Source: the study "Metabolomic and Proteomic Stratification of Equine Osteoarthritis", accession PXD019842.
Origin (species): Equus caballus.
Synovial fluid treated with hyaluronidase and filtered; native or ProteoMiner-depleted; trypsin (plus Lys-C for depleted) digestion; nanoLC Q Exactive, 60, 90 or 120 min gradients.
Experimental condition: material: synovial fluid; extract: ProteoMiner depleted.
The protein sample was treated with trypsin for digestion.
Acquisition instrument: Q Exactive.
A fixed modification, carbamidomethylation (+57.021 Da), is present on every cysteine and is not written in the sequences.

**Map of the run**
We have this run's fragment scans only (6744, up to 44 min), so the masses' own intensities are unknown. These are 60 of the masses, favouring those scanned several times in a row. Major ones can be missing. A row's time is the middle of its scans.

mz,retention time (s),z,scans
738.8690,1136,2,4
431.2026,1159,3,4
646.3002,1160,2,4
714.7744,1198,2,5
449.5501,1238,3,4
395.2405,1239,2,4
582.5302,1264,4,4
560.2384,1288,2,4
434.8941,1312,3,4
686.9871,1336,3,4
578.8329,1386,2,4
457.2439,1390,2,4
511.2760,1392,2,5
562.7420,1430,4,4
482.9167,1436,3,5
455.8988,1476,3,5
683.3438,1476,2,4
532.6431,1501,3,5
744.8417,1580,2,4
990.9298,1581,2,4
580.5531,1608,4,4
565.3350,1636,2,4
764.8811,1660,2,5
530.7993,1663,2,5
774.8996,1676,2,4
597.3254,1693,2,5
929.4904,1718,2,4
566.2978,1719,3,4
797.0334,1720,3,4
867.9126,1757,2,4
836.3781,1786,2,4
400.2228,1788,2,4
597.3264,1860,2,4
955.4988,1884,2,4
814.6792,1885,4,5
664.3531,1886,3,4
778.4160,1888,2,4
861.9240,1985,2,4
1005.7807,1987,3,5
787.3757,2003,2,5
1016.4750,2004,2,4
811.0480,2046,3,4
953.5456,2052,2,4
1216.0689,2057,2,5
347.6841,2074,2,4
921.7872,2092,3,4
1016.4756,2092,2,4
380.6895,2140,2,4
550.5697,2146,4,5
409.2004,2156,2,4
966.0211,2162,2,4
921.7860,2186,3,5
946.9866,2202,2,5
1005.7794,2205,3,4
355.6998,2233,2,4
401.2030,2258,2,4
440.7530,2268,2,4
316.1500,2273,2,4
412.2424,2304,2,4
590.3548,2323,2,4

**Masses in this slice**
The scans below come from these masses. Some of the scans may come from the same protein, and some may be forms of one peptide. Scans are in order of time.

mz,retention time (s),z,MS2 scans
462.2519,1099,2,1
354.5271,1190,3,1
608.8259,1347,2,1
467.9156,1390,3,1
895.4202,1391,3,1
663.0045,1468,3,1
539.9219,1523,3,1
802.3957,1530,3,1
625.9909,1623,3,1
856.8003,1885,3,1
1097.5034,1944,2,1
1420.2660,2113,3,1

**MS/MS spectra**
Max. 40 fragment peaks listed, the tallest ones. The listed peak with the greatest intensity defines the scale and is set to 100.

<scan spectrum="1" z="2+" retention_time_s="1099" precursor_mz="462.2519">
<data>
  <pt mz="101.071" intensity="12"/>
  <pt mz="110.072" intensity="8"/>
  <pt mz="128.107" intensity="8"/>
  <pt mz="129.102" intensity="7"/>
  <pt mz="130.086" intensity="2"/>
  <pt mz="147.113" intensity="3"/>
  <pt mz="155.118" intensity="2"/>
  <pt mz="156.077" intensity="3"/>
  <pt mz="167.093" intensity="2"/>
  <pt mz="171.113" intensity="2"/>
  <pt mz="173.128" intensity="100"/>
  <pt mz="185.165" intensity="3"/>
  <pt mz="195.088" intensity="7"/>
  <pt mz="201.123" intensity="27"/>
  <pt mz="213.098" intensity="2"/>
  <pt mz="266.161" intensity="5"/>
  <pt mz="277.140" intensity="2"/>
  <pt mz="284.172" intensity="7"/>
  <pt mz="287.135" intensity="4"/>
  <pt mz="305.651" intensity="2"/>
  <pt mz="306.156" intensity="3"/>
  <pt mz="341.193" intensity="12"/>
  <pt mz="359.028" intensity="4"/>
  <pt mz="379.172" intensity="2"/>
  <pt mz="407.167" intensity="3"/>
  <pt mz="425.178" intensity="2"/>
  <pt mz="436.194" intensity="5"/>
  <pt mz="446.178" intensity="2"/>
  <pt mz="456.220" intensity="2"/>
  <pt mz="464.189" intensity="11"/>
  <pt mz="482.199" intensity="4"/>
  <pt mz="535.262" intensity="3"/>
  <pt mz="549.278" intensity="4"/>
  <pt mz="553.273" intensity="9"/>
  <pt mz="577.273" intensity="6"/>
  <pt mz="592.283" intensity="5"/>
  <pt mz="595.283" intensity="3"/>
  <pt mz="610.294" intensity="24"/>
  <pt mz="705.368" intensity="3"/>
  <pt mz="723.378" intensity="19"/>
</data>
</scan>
Assigned peaks: 147.11 y1, 284.17 y2, 341.19 y3, 456.22 y4, 553.27 y5, 277.14 y5(2+), 610.29 y6, 305.65 y6(2+), 723.38 y7, 201.12 b2, 129.10 y1-18, 130.09 y1-17, 266.16 y2-18, 535.26 y5-18, 592.28 y6-18, 705.37 y7-18, 173.13 a2, 167.09 int GH-28, 171.11 int IG, 195.09 int GH, 407.17 int PDGH, 110.07 H immonium
Putative IDs:
1) TVIGPDGHK	very strong

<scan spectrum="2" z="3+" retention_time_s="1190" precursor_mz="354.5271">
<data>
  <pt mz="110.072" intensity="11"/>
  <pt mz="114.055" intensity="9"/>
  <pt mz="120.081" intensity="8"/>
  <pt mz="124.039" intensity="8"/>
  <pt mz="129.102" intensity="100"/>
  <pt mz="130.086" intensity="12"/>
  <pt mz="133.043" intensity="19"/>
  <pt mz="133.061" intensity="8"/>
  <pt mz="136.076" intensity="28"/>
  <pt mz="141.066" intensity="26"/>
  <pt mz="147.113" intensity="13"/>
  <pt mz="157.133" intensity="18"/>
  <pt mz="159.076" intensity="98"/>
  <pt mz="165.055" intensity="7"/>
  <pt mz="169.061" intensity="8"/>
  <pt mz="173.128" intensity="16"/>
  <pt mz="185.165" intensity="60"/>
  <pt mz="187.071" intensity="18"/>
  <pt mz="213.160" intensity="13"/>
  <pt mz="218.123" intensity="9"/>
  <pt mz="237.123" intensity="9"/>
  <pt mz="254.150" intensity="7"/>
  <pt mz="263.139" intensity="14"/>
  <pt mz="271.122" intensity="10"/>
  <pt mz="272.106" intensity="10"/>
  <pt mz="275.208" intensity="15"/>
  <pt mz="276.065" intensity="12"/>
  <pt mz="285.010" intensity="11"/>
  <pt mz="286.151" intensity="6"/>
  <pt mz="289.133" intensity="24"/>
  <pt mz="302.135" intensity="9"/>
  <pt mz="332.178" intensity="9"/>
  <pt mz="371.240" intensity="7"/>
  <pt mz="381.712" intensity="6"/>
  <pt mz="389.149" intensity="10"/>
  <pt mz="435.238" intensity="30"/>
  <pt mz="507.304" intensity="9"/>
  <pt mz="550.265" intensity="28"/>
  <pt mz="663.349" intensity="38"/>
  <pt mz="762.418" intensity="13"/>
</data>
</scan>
Assigned peaks: 147.11 y1, 275.21 y2, 435.24 y3, 218.12 y3(2+), 550.27 y4, 663.35 y5, 332.18 y5(2+), 762.42 y6, 381.71 y6(2+), 187.07 b2, 129.10 y1-18, 130.09 y1-17, 169.06 b2-18, 159.08 a2, 389.15 int LDC, 133.04 C(cam) immonium
Putative IDs:
1) DAIVLDCKK	very strong

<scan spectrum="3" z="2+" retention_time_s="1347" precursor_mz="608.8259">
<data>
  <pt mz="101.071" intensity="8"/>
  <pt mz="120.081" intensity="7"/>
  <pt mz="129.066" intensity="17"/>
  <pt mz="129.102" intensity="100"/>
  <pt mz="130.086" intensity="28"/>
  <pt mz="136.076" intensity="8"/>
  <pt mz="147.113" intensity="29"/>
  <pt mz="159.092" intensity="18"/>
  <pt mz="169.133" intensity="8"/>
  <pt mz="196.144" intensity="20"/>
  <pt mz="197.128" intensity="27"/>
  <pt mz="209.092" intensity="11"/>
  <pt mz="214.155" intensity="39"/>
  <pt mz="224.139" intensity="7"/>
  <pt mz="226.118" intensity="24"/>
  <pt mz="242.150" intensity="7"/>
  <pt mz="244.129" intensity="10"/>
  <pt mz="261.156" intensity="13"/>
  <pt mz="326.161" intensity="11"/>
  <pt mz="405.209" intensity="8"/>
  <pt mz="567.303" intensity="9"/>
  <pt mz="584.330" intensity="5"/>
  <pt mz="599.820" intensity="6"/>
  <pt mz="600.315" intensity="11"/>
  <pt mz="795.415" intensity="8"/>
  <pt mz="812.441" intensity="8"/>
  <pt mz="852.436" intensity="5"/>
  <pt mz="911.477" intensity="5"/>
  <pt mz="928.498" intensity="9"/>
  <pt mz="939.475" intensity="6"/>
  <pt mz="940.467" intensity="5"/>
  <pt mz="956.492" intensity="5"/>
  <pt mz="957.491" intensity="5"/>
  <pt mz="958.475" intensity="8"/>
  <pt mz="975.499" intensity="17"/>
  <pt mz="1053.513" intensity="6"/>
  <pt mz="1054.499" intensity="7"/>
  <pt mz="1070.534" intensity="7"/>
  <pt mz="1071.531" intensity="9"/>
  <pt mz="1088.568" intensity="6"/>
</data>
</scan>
Assigned peaks: 147.11 y1, 261.16 y2, 405.21 y4, 975.50 y8, 242.15 b2, 584.33 b4, 812.44 b6, 956.49 b8, 1070.53 b9, 129.10 y1-18, 130.09 y1-17, 244.13 y2-17, 957.49 y8-18, 958.48 y8-17, 224.14 b2-18, 567.30 b4-17, 795.42 b6-17, 852.44 b7-17, 939.48 b8-17, 1053.51 b9-17, 101.07 a1, 214.16 a2, 928.50 a8, 599.82 prec-18(2+), 600.32 prec-17(2+), 159.09 W immonium, 1071.53 b9+i
Putative IDs:
1) QIWRVEGSNK	very strong

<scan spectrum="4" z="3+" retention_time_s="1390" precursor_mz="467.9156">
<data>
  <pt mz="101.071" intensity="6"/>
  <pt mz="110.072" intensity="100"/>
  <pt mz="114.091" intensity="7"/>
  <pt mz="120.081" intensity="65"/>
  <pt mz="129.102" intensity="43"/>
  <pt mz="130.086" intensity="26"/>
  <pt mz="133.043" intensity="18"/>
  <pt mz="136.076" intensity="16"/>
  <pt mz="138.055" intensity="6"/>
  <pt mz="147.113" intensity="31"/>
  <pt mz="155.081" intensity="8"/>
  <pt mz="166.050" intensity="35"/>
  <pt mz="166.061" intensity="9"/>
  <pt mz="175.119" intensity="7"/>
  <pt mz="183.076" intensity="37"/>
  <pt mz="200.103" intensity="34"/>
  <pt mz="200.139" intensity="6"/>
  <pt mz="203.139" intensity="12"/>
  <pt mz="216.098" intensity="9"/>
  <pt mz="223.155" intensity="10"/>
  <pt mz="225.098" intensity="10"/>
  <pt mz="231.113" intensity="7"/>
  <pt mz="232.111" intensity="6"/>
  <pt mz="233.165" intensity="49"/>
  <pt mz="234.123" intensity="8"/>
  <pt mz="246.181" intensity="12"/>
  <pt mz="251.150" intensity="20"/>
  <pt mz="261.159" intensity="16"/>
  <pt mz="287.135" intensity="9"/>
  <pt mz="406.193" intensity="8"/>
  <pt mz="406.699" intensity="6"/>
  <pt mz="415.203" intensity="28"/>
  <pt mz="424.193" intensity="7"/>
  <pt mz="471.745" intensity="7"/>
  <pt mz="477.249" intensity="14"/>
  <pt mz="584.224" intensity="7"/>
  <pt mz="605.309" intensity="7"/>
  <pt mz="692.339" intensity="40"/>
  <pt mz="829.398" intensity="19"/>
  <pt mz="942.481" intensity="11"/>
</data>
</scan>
Assigned peaks: 147.11 y1, 246.18 y2, 477.25 y4, 605.31 y5, 692.34 y6, 829.40 y7, 415.20 y7(2+), 942.48 y8, 471.75 y8(2+), 200.10 b2, 129.10 y1-18, 130.09 y1-17, 183.08 b2-17, 216.10 int SQ, 223.16 int LH-28, 225.10 int HS, 233.17 int FI-28, 251.15 int LH, 261.16 int FI, 287.14 int SQA, 424.19 int HSQA, 101.07 Q immonium, 110.07 H immonium, 120.08 F immonium, 133.04 C(cam) immonium
Putative IDs:
1) AQFILHSQACVK	very strong

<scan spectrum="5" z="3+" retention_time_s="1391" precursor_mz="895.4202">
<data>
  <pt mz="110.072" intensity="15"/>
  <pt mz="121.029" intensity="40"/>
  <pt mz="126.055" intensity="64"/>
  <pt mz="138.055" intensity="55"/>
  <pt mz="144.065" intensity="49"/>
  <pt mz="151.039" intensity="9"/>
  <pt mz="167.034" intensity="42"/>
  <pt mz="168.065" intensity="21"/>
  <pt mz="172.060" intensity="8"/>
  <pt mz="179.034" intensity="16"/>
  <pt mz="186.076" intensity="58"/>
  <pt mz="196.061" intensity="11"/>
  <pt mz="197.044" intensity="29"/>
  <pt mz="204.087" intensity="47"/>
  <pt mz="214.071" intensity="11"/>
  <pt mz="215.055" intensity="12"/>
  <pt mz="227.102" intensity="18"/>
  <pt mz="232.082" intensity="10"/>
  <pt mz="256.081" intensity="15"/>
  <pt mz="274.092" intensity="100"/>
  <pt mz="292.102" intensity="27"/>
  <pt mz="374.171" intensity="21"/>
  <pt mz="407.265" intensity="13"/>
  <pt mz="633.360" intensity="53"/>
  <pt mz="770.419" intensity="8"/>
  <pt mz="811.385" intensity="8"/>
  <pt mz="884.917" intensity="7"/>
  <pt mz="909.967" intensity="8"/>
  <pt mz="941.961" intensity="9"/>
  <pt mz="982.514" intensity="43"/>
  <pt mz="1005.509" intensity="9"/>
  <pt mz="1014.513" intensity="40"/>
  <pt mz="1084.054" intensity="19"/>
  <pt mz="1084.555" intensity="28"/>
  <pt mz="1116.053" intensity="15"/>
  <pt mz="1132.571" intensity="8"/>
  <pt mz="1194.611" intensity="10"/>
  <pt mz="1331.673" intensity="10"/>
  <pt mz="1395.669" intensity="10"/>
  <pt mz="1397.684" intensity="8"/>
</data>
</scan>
Assigned peaks: nothing assigned
Putative IDs: no peptide assigned

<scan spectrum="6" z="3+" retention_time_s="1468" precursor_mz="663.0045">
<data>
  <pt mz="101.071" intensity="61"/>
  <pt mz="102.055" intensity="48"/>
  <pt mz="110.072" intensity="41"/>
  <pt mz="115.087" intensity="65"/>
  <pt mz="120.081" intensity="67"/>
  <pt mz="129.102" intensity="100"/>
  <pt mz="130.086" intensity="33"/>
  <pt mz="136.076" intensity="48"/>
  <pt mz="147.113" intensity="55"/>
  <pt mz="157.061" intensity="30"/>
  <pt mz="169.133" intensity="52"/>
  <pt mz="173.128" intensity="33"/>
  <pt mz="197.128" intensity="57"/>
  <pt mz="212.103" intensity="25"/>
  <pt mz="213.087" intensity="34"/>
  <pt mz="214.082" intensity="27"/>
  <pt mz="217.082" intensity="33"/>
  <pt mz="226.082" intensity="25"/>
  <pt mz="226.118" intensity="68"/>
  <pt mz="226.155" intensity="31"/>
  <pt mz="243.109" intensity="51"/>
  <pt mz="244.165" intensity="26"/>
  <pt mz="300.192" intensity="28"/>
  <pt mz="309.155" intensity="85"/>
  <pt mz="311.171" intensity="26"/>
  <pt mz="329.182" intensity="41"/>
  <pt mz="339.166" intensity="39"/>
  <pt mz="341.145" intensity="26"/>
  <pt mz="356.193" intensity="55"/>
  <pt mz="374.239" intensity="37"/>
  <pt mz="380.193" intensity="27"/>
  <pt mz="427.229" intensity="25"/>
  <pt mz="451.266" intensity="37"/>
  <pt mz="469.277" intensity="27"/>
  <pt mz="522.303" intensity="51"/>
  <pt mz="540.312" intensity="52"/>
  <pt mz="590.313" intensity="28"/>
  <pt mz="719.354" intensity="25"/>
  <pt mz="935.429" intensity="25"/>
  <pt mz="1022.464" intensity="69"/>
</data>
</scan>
Assigned peaks: 147.11 y1, 374.24 y3, 590.31 y5, 719.35 y6, 935.43 y8, 1022.46 y9, 243.11 b2, 356.19 b3, 469.28 b4, 540.31 b5, 129.10 y1-18, 130.09 y1-17, 226.08 b2-17, 339.17 b3-17, 451.27 b4-18, 522.30 b5-18, 101.07 a1, 311.17 int QTV-18, 329.18 int QTV, 102.06 E immonium
Putative IDs:
1) QNLLAPQTVSSEETDNLK	very strong

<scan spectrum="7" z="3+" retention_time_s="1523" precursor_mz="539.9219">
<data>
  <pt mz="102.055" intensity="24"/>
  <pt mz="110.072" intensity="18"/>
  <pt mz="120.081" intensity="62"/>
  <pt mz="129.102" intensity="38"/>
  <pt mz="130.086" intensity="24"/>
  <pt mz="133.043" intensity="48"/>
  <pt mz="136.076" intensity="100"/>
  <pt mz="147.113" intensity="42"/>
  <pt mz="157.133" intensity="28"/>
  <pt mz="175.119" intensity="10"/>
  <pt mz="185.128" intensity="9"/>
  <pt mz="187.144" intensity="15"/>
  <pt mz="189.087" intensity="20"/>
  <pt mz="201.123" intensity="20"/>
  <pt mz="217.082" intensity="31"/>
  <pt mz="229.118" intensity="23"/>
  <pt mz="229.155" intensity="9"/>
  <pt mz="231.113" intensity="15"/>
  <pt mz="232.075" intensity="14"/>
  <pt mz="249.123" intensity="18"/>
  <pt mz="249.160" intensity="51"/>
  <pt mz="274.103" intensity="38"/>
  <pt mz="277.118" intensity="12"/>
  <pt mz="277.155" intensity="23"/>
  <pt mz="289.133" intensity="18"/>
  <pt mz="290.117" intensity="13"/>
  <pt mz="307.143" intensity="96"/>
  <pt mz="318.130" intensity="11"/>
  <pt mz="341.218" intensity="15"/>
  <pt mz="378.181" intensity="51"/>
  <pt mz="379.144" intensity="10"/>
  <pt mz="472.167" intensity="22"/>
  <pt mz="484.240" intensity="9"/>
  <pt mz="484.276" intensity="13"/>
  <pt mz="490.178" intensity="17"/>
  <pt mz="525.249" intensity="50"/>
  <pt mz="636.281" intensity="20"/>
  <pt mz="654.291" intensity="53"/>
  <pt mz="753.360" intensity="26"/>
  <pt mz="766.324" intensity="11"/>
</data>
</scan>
Assigned peaks: 147.11 y1, 307.14 y2, 378.18 y3, 525.25 y4, 654.29 y5, 753.36 y6, 277.16 b2, 766.32 b7, 129.10 y1-18, 130.09 y1-17, 289.13 y2-18, 290.12 y2-17, 636.28 y5-18, 249.16 a2, 189.09 int SE-28, 201.12 int VE-28, 217.08 int SE, 229.12 int VE, 232.08 int AC, 249.12 int EF-28, 274.10 int TGD, 277.12 int EF, 318.13 int SET, 379.14 int FAC, 102.06 E immonium, 120.08 F immonium, 133.04 C(cam) immonium, 136.08 Y immonium
Putative IDs:
1) LYSETGDVVEFACK	very strong

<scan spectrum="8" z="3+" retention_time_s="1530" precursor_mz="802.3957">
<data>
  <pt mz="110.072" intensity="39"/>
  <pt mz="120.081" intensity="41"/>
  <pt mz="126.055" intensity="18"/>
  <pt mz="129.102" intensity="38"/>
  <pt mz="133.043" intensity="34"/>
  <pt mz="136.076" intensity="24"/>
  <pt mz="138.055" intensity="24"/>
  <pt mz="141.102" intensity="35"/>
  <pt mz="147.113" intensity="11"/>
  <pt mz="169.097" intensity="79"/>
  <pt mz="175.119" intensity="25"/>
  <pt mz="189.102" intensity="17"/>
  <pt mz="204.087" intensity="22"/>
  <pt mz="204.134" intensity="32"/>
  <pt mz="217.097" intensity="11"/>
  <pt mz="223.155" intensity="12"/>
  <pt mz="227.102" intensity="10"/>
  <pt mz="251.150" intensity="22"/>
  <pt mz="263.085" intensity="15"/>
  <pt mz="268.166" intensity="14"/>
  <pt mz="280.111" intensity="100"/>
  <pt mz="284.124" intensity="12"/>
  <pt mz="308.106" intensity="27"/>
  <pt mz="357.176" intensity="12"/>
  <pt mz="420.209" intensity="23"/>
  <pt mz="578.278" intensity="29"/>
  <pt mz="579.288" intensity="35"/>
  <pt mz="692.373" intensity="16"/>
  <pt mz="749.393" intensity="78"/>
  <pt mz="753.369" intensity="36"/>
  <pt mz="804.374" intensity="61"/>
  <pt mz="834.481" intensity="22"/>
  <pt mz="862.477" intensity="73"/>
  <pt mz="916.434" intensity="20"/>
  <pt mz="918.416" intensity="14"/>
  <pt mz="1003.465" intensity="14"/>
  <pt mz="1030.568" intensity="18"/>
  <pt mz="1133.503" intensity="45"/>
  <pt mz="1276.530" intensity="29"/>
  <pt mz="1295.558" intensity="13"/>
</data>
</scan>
Assigned peaks: 147.11 y1, 204.13 y2, 420.21 y4, 578.28 y6, 804.37 y8, 918.42 y9, 1276.53 y13, 251.15 b2, 579.29 b5, 692.37 b6, 749.39 b7, 862.48 b8, 1030.57 b10, 129.10 y1-18, 223.16 a2, 834.48 a8, 141.10 int PA-28, 169.10 int PA, 227.10 int PE, 268.17 int GLP, 284.12 int PEG, 110.07 H immonium
Putative IDs:
1) HLQEALGLPAVGGDENPEGTSEGK	very strong

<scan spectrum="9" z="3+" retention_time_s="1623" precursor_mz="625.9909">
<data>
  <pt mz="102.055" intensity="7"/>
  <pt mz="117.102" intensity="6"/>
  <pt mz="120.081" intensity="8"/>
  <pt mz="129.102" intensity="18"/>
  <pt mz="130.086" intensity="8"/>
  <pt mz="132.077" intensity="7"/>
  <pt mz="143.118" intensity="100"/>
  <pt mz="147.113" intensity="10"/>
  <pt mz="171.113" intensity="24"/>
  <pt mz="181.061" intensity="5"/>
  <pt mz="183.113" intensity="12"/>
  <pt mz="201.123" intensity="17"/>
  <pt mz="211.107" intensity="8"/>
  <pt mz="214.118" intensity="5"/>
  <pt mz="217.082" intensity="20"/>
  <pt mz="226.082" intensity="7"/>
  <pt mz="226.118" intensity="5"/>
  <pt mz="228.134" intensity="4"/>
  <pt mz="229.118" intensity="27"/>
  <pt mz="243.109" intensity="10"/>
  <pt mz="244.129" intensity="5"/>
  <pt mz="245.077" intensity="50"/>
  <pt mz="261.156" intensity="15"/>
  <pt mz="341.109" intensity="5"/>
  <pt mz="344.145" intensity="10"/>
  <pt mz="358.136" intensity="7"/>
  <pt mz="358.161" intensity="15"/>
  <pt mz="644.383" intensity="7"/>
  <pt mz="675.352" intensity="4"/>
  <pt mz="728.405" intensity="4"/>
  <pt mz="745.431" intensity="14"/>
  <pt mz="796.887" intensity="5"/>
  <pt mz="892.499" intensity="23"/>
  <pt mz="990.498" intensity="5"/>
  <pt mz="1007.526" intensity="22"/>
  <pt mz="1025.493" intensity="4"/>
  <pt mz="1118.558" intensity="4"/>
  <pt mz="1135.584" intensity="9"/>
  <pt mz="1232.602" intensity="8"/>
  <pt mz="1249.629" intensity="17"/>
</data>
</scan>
Assigned peaks: 147.11 y1, 261.16 y2, 644.38 y5, 745.43 y6, 892.50 y7, 1007.53 y8, 1135.58 y9, 1249.63 y10, 796.89 y13(2+), 171.11 b2, 129.10 y1-18, 130.09 y1-17, 244.13 y2-17, 728.41 y6-17, 990.50 y8-17, 1118.56 y9-17, 143.12 a2, 201.12 int ID-28, 214.12 int VN, 217.08 int DE-28, 228.13 int IN, 229.12 int ID, 243.11 int NQ, 245.08 int DE, 344.15 int DEV, 358.14 int NQD, 358.16 int IDE, 102.06 E immonium, 120.08 F immonium
Putative IDs:
1) GLIDEVNQDFTNRINK	very strong

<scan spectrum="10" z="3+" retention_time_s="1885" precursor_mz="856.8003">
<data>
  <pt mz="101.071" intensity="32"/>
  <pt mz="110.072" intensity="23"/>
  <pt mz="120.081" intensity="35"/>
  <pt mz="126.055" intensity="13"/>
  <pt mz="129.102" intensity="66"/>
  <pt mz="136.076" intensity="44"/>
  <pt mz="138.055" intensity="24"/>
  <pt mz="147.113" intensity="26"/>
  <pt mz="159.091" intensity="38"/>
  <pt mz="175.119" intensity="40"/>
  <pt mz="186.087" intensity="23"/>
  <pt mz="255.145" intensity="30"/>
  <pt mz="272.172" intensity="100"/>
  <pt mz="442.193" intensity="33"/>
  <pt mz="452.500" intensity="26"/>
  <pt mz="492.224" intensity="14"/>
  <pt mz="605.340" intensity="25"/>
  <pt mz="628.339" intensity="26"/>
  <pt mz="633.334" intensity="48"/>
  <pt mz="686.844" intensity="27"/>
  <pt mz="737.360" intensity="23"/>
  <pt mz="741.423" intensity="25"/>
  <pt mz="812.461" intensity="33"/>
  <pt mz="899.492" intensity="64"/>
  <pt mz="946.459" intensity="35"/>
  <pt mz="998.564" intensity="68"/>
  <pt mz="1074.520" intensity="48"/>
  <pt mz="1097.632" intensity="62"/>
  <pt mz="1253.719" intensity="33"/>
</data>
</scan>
Assigned peaks: 175.12 y1, 272.17 y2, 628.34 y5, 741.42 y6, 812.46 y7, 899.49 y8, 998.56 y9, 1097.63 y10, 1253.72 y12, 633.33 b5, 946.46 b8, 1074.52 b9, 686.84 b12(2+), 255.15 y2-17, 605.34 a5, 186.09 int QG, 442.19 int PSEQ, 101.07 Q immonium, 120.08 F immonium
Putative IDs:
1) SERFLPSEQIQGVVVSAINLEPR	very strong

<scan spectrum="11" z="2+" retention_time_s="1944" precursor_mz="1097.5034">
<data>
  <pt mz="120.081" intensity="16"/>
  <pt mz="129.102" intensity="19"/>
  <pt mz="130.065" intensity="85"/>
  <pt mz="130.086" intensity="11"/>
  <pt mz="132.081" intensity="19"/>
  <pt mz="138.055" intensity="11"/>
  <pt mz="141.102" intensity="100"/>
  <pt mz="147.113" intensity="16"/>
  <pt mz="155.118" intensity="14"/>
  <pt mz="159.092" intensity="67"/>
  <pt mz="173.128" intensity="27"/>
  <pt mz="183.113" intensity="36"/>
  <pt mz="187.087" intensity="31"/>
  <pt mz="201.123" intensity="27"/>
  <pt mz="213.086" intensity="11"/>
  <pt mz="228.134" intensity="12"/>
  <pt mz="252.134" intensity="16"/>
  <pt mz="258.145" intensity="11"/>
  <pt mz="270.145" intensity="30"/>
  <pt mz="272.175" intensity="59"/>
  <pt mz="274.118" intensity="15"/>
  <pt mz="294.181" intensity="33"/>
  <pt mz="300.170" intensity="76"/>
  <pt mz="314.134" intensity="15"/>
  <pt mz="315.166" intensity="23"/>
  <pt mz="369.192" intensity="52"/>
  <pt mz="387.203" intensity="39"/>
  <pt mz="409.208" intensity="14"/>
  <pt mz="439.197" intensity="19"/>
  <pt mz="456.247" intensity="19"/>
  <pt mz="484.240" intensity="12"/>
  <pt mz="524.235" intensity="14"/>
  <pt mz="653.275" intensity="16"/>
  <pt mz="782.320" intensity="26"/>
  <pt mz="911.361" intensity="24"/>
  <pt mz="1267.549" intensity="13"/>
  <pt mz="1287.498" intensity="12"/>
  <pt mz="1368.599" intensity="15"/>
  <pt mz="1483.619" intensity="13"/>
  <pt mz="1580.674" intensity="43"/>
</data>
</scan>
Assigned peaks: 147.11 y1, 294.18 y2, 409.21 y3, 524.24 y4, 653.28 y5, 782.32 y6, 911.36 y7, 1267.55 y10, 1368.60 y11, 1483.62 y12, 1580.67 y13, 300.17 b2, 387.20 b3, 129.10 y1-18, 130.09 y1-17, 369.19 b3-18, 272.18 a2, 173.13 int SL-28, 183.11 int SL-18, 201.12 int SL, 213.09 int PD, 228.13 int LN, 274.12 int WS, 314.13 int PDT, 315.17 int SLN, 484.24 int PDTGL, 120.08 F immonium, 159.09 W immonium
Putative IDs:
1) LWSLNPDTGLWEEEDDFK	very strong

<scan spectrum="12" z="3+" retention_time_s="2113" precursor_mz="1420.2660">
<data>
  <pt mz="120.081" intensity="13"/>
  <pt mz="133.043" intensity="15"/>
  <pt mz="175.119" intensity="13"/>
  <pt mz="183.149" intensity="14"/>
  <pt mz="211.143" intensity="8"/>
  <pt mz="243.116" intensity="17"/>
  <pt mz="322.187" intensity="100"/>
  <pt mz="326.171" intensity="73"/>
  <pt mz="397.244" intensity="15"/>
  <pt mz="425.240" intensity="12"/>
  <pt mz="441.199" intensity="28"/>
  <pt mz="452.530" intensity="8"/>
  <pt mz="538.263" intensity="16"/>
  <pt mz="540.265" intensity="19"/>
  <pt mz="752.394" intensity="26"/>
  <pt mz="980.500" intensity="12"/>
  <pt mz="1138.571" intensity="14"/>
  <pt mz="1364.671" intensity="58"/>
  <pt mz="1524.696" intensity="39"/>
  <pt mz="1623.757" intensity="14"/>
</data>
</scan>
Assigned peaks: 175.12 y1, 322.19 y2, 538.26 y4, 326.17 y5(2+), 752.39 y6, 980.50 y8, 1138.57 y10, 1364.67 y12, 1524.70 y13, 1623.76 y14, 183.15 int PL-28, 211.14 int PL, 425.24 int VDPL, 441.20 int DPLD, 120.08 F immonium, 133.04 C(cam) immonium
Putative IDs:
1) DSDGNGVGDVCEDDFDNDAVVDPLDVCPESAEVTLTDFR	strong

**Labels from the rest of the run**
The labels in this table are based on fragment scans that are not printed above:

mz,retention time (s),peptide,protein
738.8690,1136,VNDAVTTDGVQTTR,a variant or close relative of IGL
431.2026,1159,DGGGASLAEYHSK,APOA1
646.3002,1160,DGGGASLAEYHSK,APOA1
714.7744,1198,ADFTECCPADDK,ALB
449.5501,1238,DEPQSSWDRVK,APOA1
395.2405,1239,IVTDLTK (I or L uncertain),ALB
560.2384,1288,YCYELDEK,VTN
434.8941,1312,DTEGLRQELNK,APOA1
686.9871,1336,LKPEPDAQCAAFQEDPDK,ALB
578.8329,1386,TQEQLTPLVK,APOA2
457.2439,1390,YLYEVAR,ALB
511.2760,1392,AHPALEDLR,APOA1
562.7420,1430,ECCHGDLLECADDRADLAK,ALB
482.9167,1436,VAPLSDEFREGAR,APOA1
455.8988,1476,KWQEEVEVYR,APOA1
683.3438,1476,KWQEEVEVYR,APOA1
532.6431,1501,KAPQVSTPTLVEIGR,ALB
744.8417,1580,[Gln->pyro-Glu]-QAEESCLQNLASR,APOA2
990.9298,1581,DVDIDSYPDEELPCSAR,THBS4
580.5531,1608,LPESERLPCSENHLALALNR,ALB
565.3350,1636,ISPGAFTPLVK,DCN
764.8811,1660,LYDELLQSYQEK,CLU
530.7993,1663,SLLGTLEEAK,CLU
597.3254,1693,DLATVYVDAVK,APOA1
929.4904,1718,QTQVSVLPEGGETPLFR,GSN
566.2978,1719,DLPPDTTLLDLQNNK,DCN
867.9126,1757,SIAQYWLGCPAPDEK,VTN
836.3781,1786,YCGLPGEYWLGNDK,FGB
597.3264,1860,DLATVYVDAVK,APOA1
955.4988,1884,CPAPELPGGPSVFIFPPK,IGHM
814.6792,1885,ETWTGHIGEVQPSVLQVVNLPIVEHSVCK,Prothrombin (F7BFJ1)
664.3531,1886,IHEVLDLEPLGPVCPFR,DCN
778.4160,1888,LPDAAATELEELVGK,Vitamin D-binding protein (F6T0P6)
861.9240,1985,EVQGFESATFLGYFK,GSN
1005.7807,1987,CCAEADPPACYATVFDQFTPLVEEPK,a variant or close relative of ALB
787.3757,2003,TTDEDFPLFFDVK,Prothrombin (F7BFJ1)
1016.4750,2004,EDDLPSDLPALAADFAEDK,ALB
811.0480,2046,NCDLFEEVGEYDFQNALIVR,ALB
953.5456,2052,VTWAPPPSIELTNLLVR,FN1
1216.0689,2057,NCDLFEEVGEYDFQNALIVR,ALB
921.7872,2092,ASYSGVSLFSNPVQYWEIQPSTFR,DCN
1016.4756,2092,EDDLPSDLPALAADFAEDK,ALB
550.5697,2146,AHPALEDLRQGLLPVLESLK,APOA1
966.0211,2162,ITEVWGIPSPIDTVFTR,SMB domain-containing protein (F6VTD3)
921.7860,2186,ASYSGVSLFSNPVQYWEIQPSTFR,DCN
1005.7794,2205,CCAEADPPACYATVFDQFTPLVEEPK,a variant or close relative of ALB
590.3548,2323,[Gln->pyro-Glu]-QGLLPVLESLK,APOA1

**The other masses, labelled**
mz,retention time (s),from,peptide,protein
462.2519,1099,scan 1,TVIGPDGHK,FGA
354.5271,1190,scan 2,DAIVLDCKK,C4BPA
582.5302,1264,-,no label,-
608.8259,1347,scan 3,QIWRVEGSNK,GSN
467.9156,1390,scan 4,AQFILHSQACVK,Complement C3 (A0A9L0RG95)
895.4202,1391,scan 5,no label,-
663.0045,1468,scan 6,QNLLAPQTVSSEETDNLK,SPP1
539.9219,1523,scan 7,LYSETGDVVEFACK,CFH
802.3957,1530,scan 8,HLQEALGLPAVGGDENPEGTSEGK,CLEC11A
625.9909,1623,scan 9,GLIDEVNQDFTNRINK,FGA
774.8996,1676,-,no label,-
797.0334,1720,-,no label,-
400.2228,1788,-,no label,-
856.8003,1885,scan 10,SERFLPSEQIQGVVVSAINLEPR,CILP
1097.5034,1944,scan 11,LWSLNPDTGLWEEEDDFK,CILP
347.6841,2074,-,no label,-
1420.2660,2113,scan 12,DSDGNGVGDVCEDDFDNDAVVDPLDVCPESAEVTLTDFR,THBS3
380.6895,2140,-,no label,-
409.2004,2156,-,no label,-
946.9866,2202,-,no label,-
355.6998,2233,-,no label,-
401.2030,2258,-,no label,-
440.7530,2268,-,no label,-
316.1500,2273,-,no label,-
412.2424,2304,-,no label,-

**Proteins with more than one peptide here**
- Scans 1 and 9: 2 peptides of Fibrinogen alpha chain (FGA, A0A3Q2HTG2). These scans cover residues 69-84 and 574-582 of its 733 residues.
- Scans 10 and 11: 2 peptides of Cartilage intermediate layer protein (CILP, F7C2J3). These scans cover residues 709-726 and 772-794 of its 1195 residues.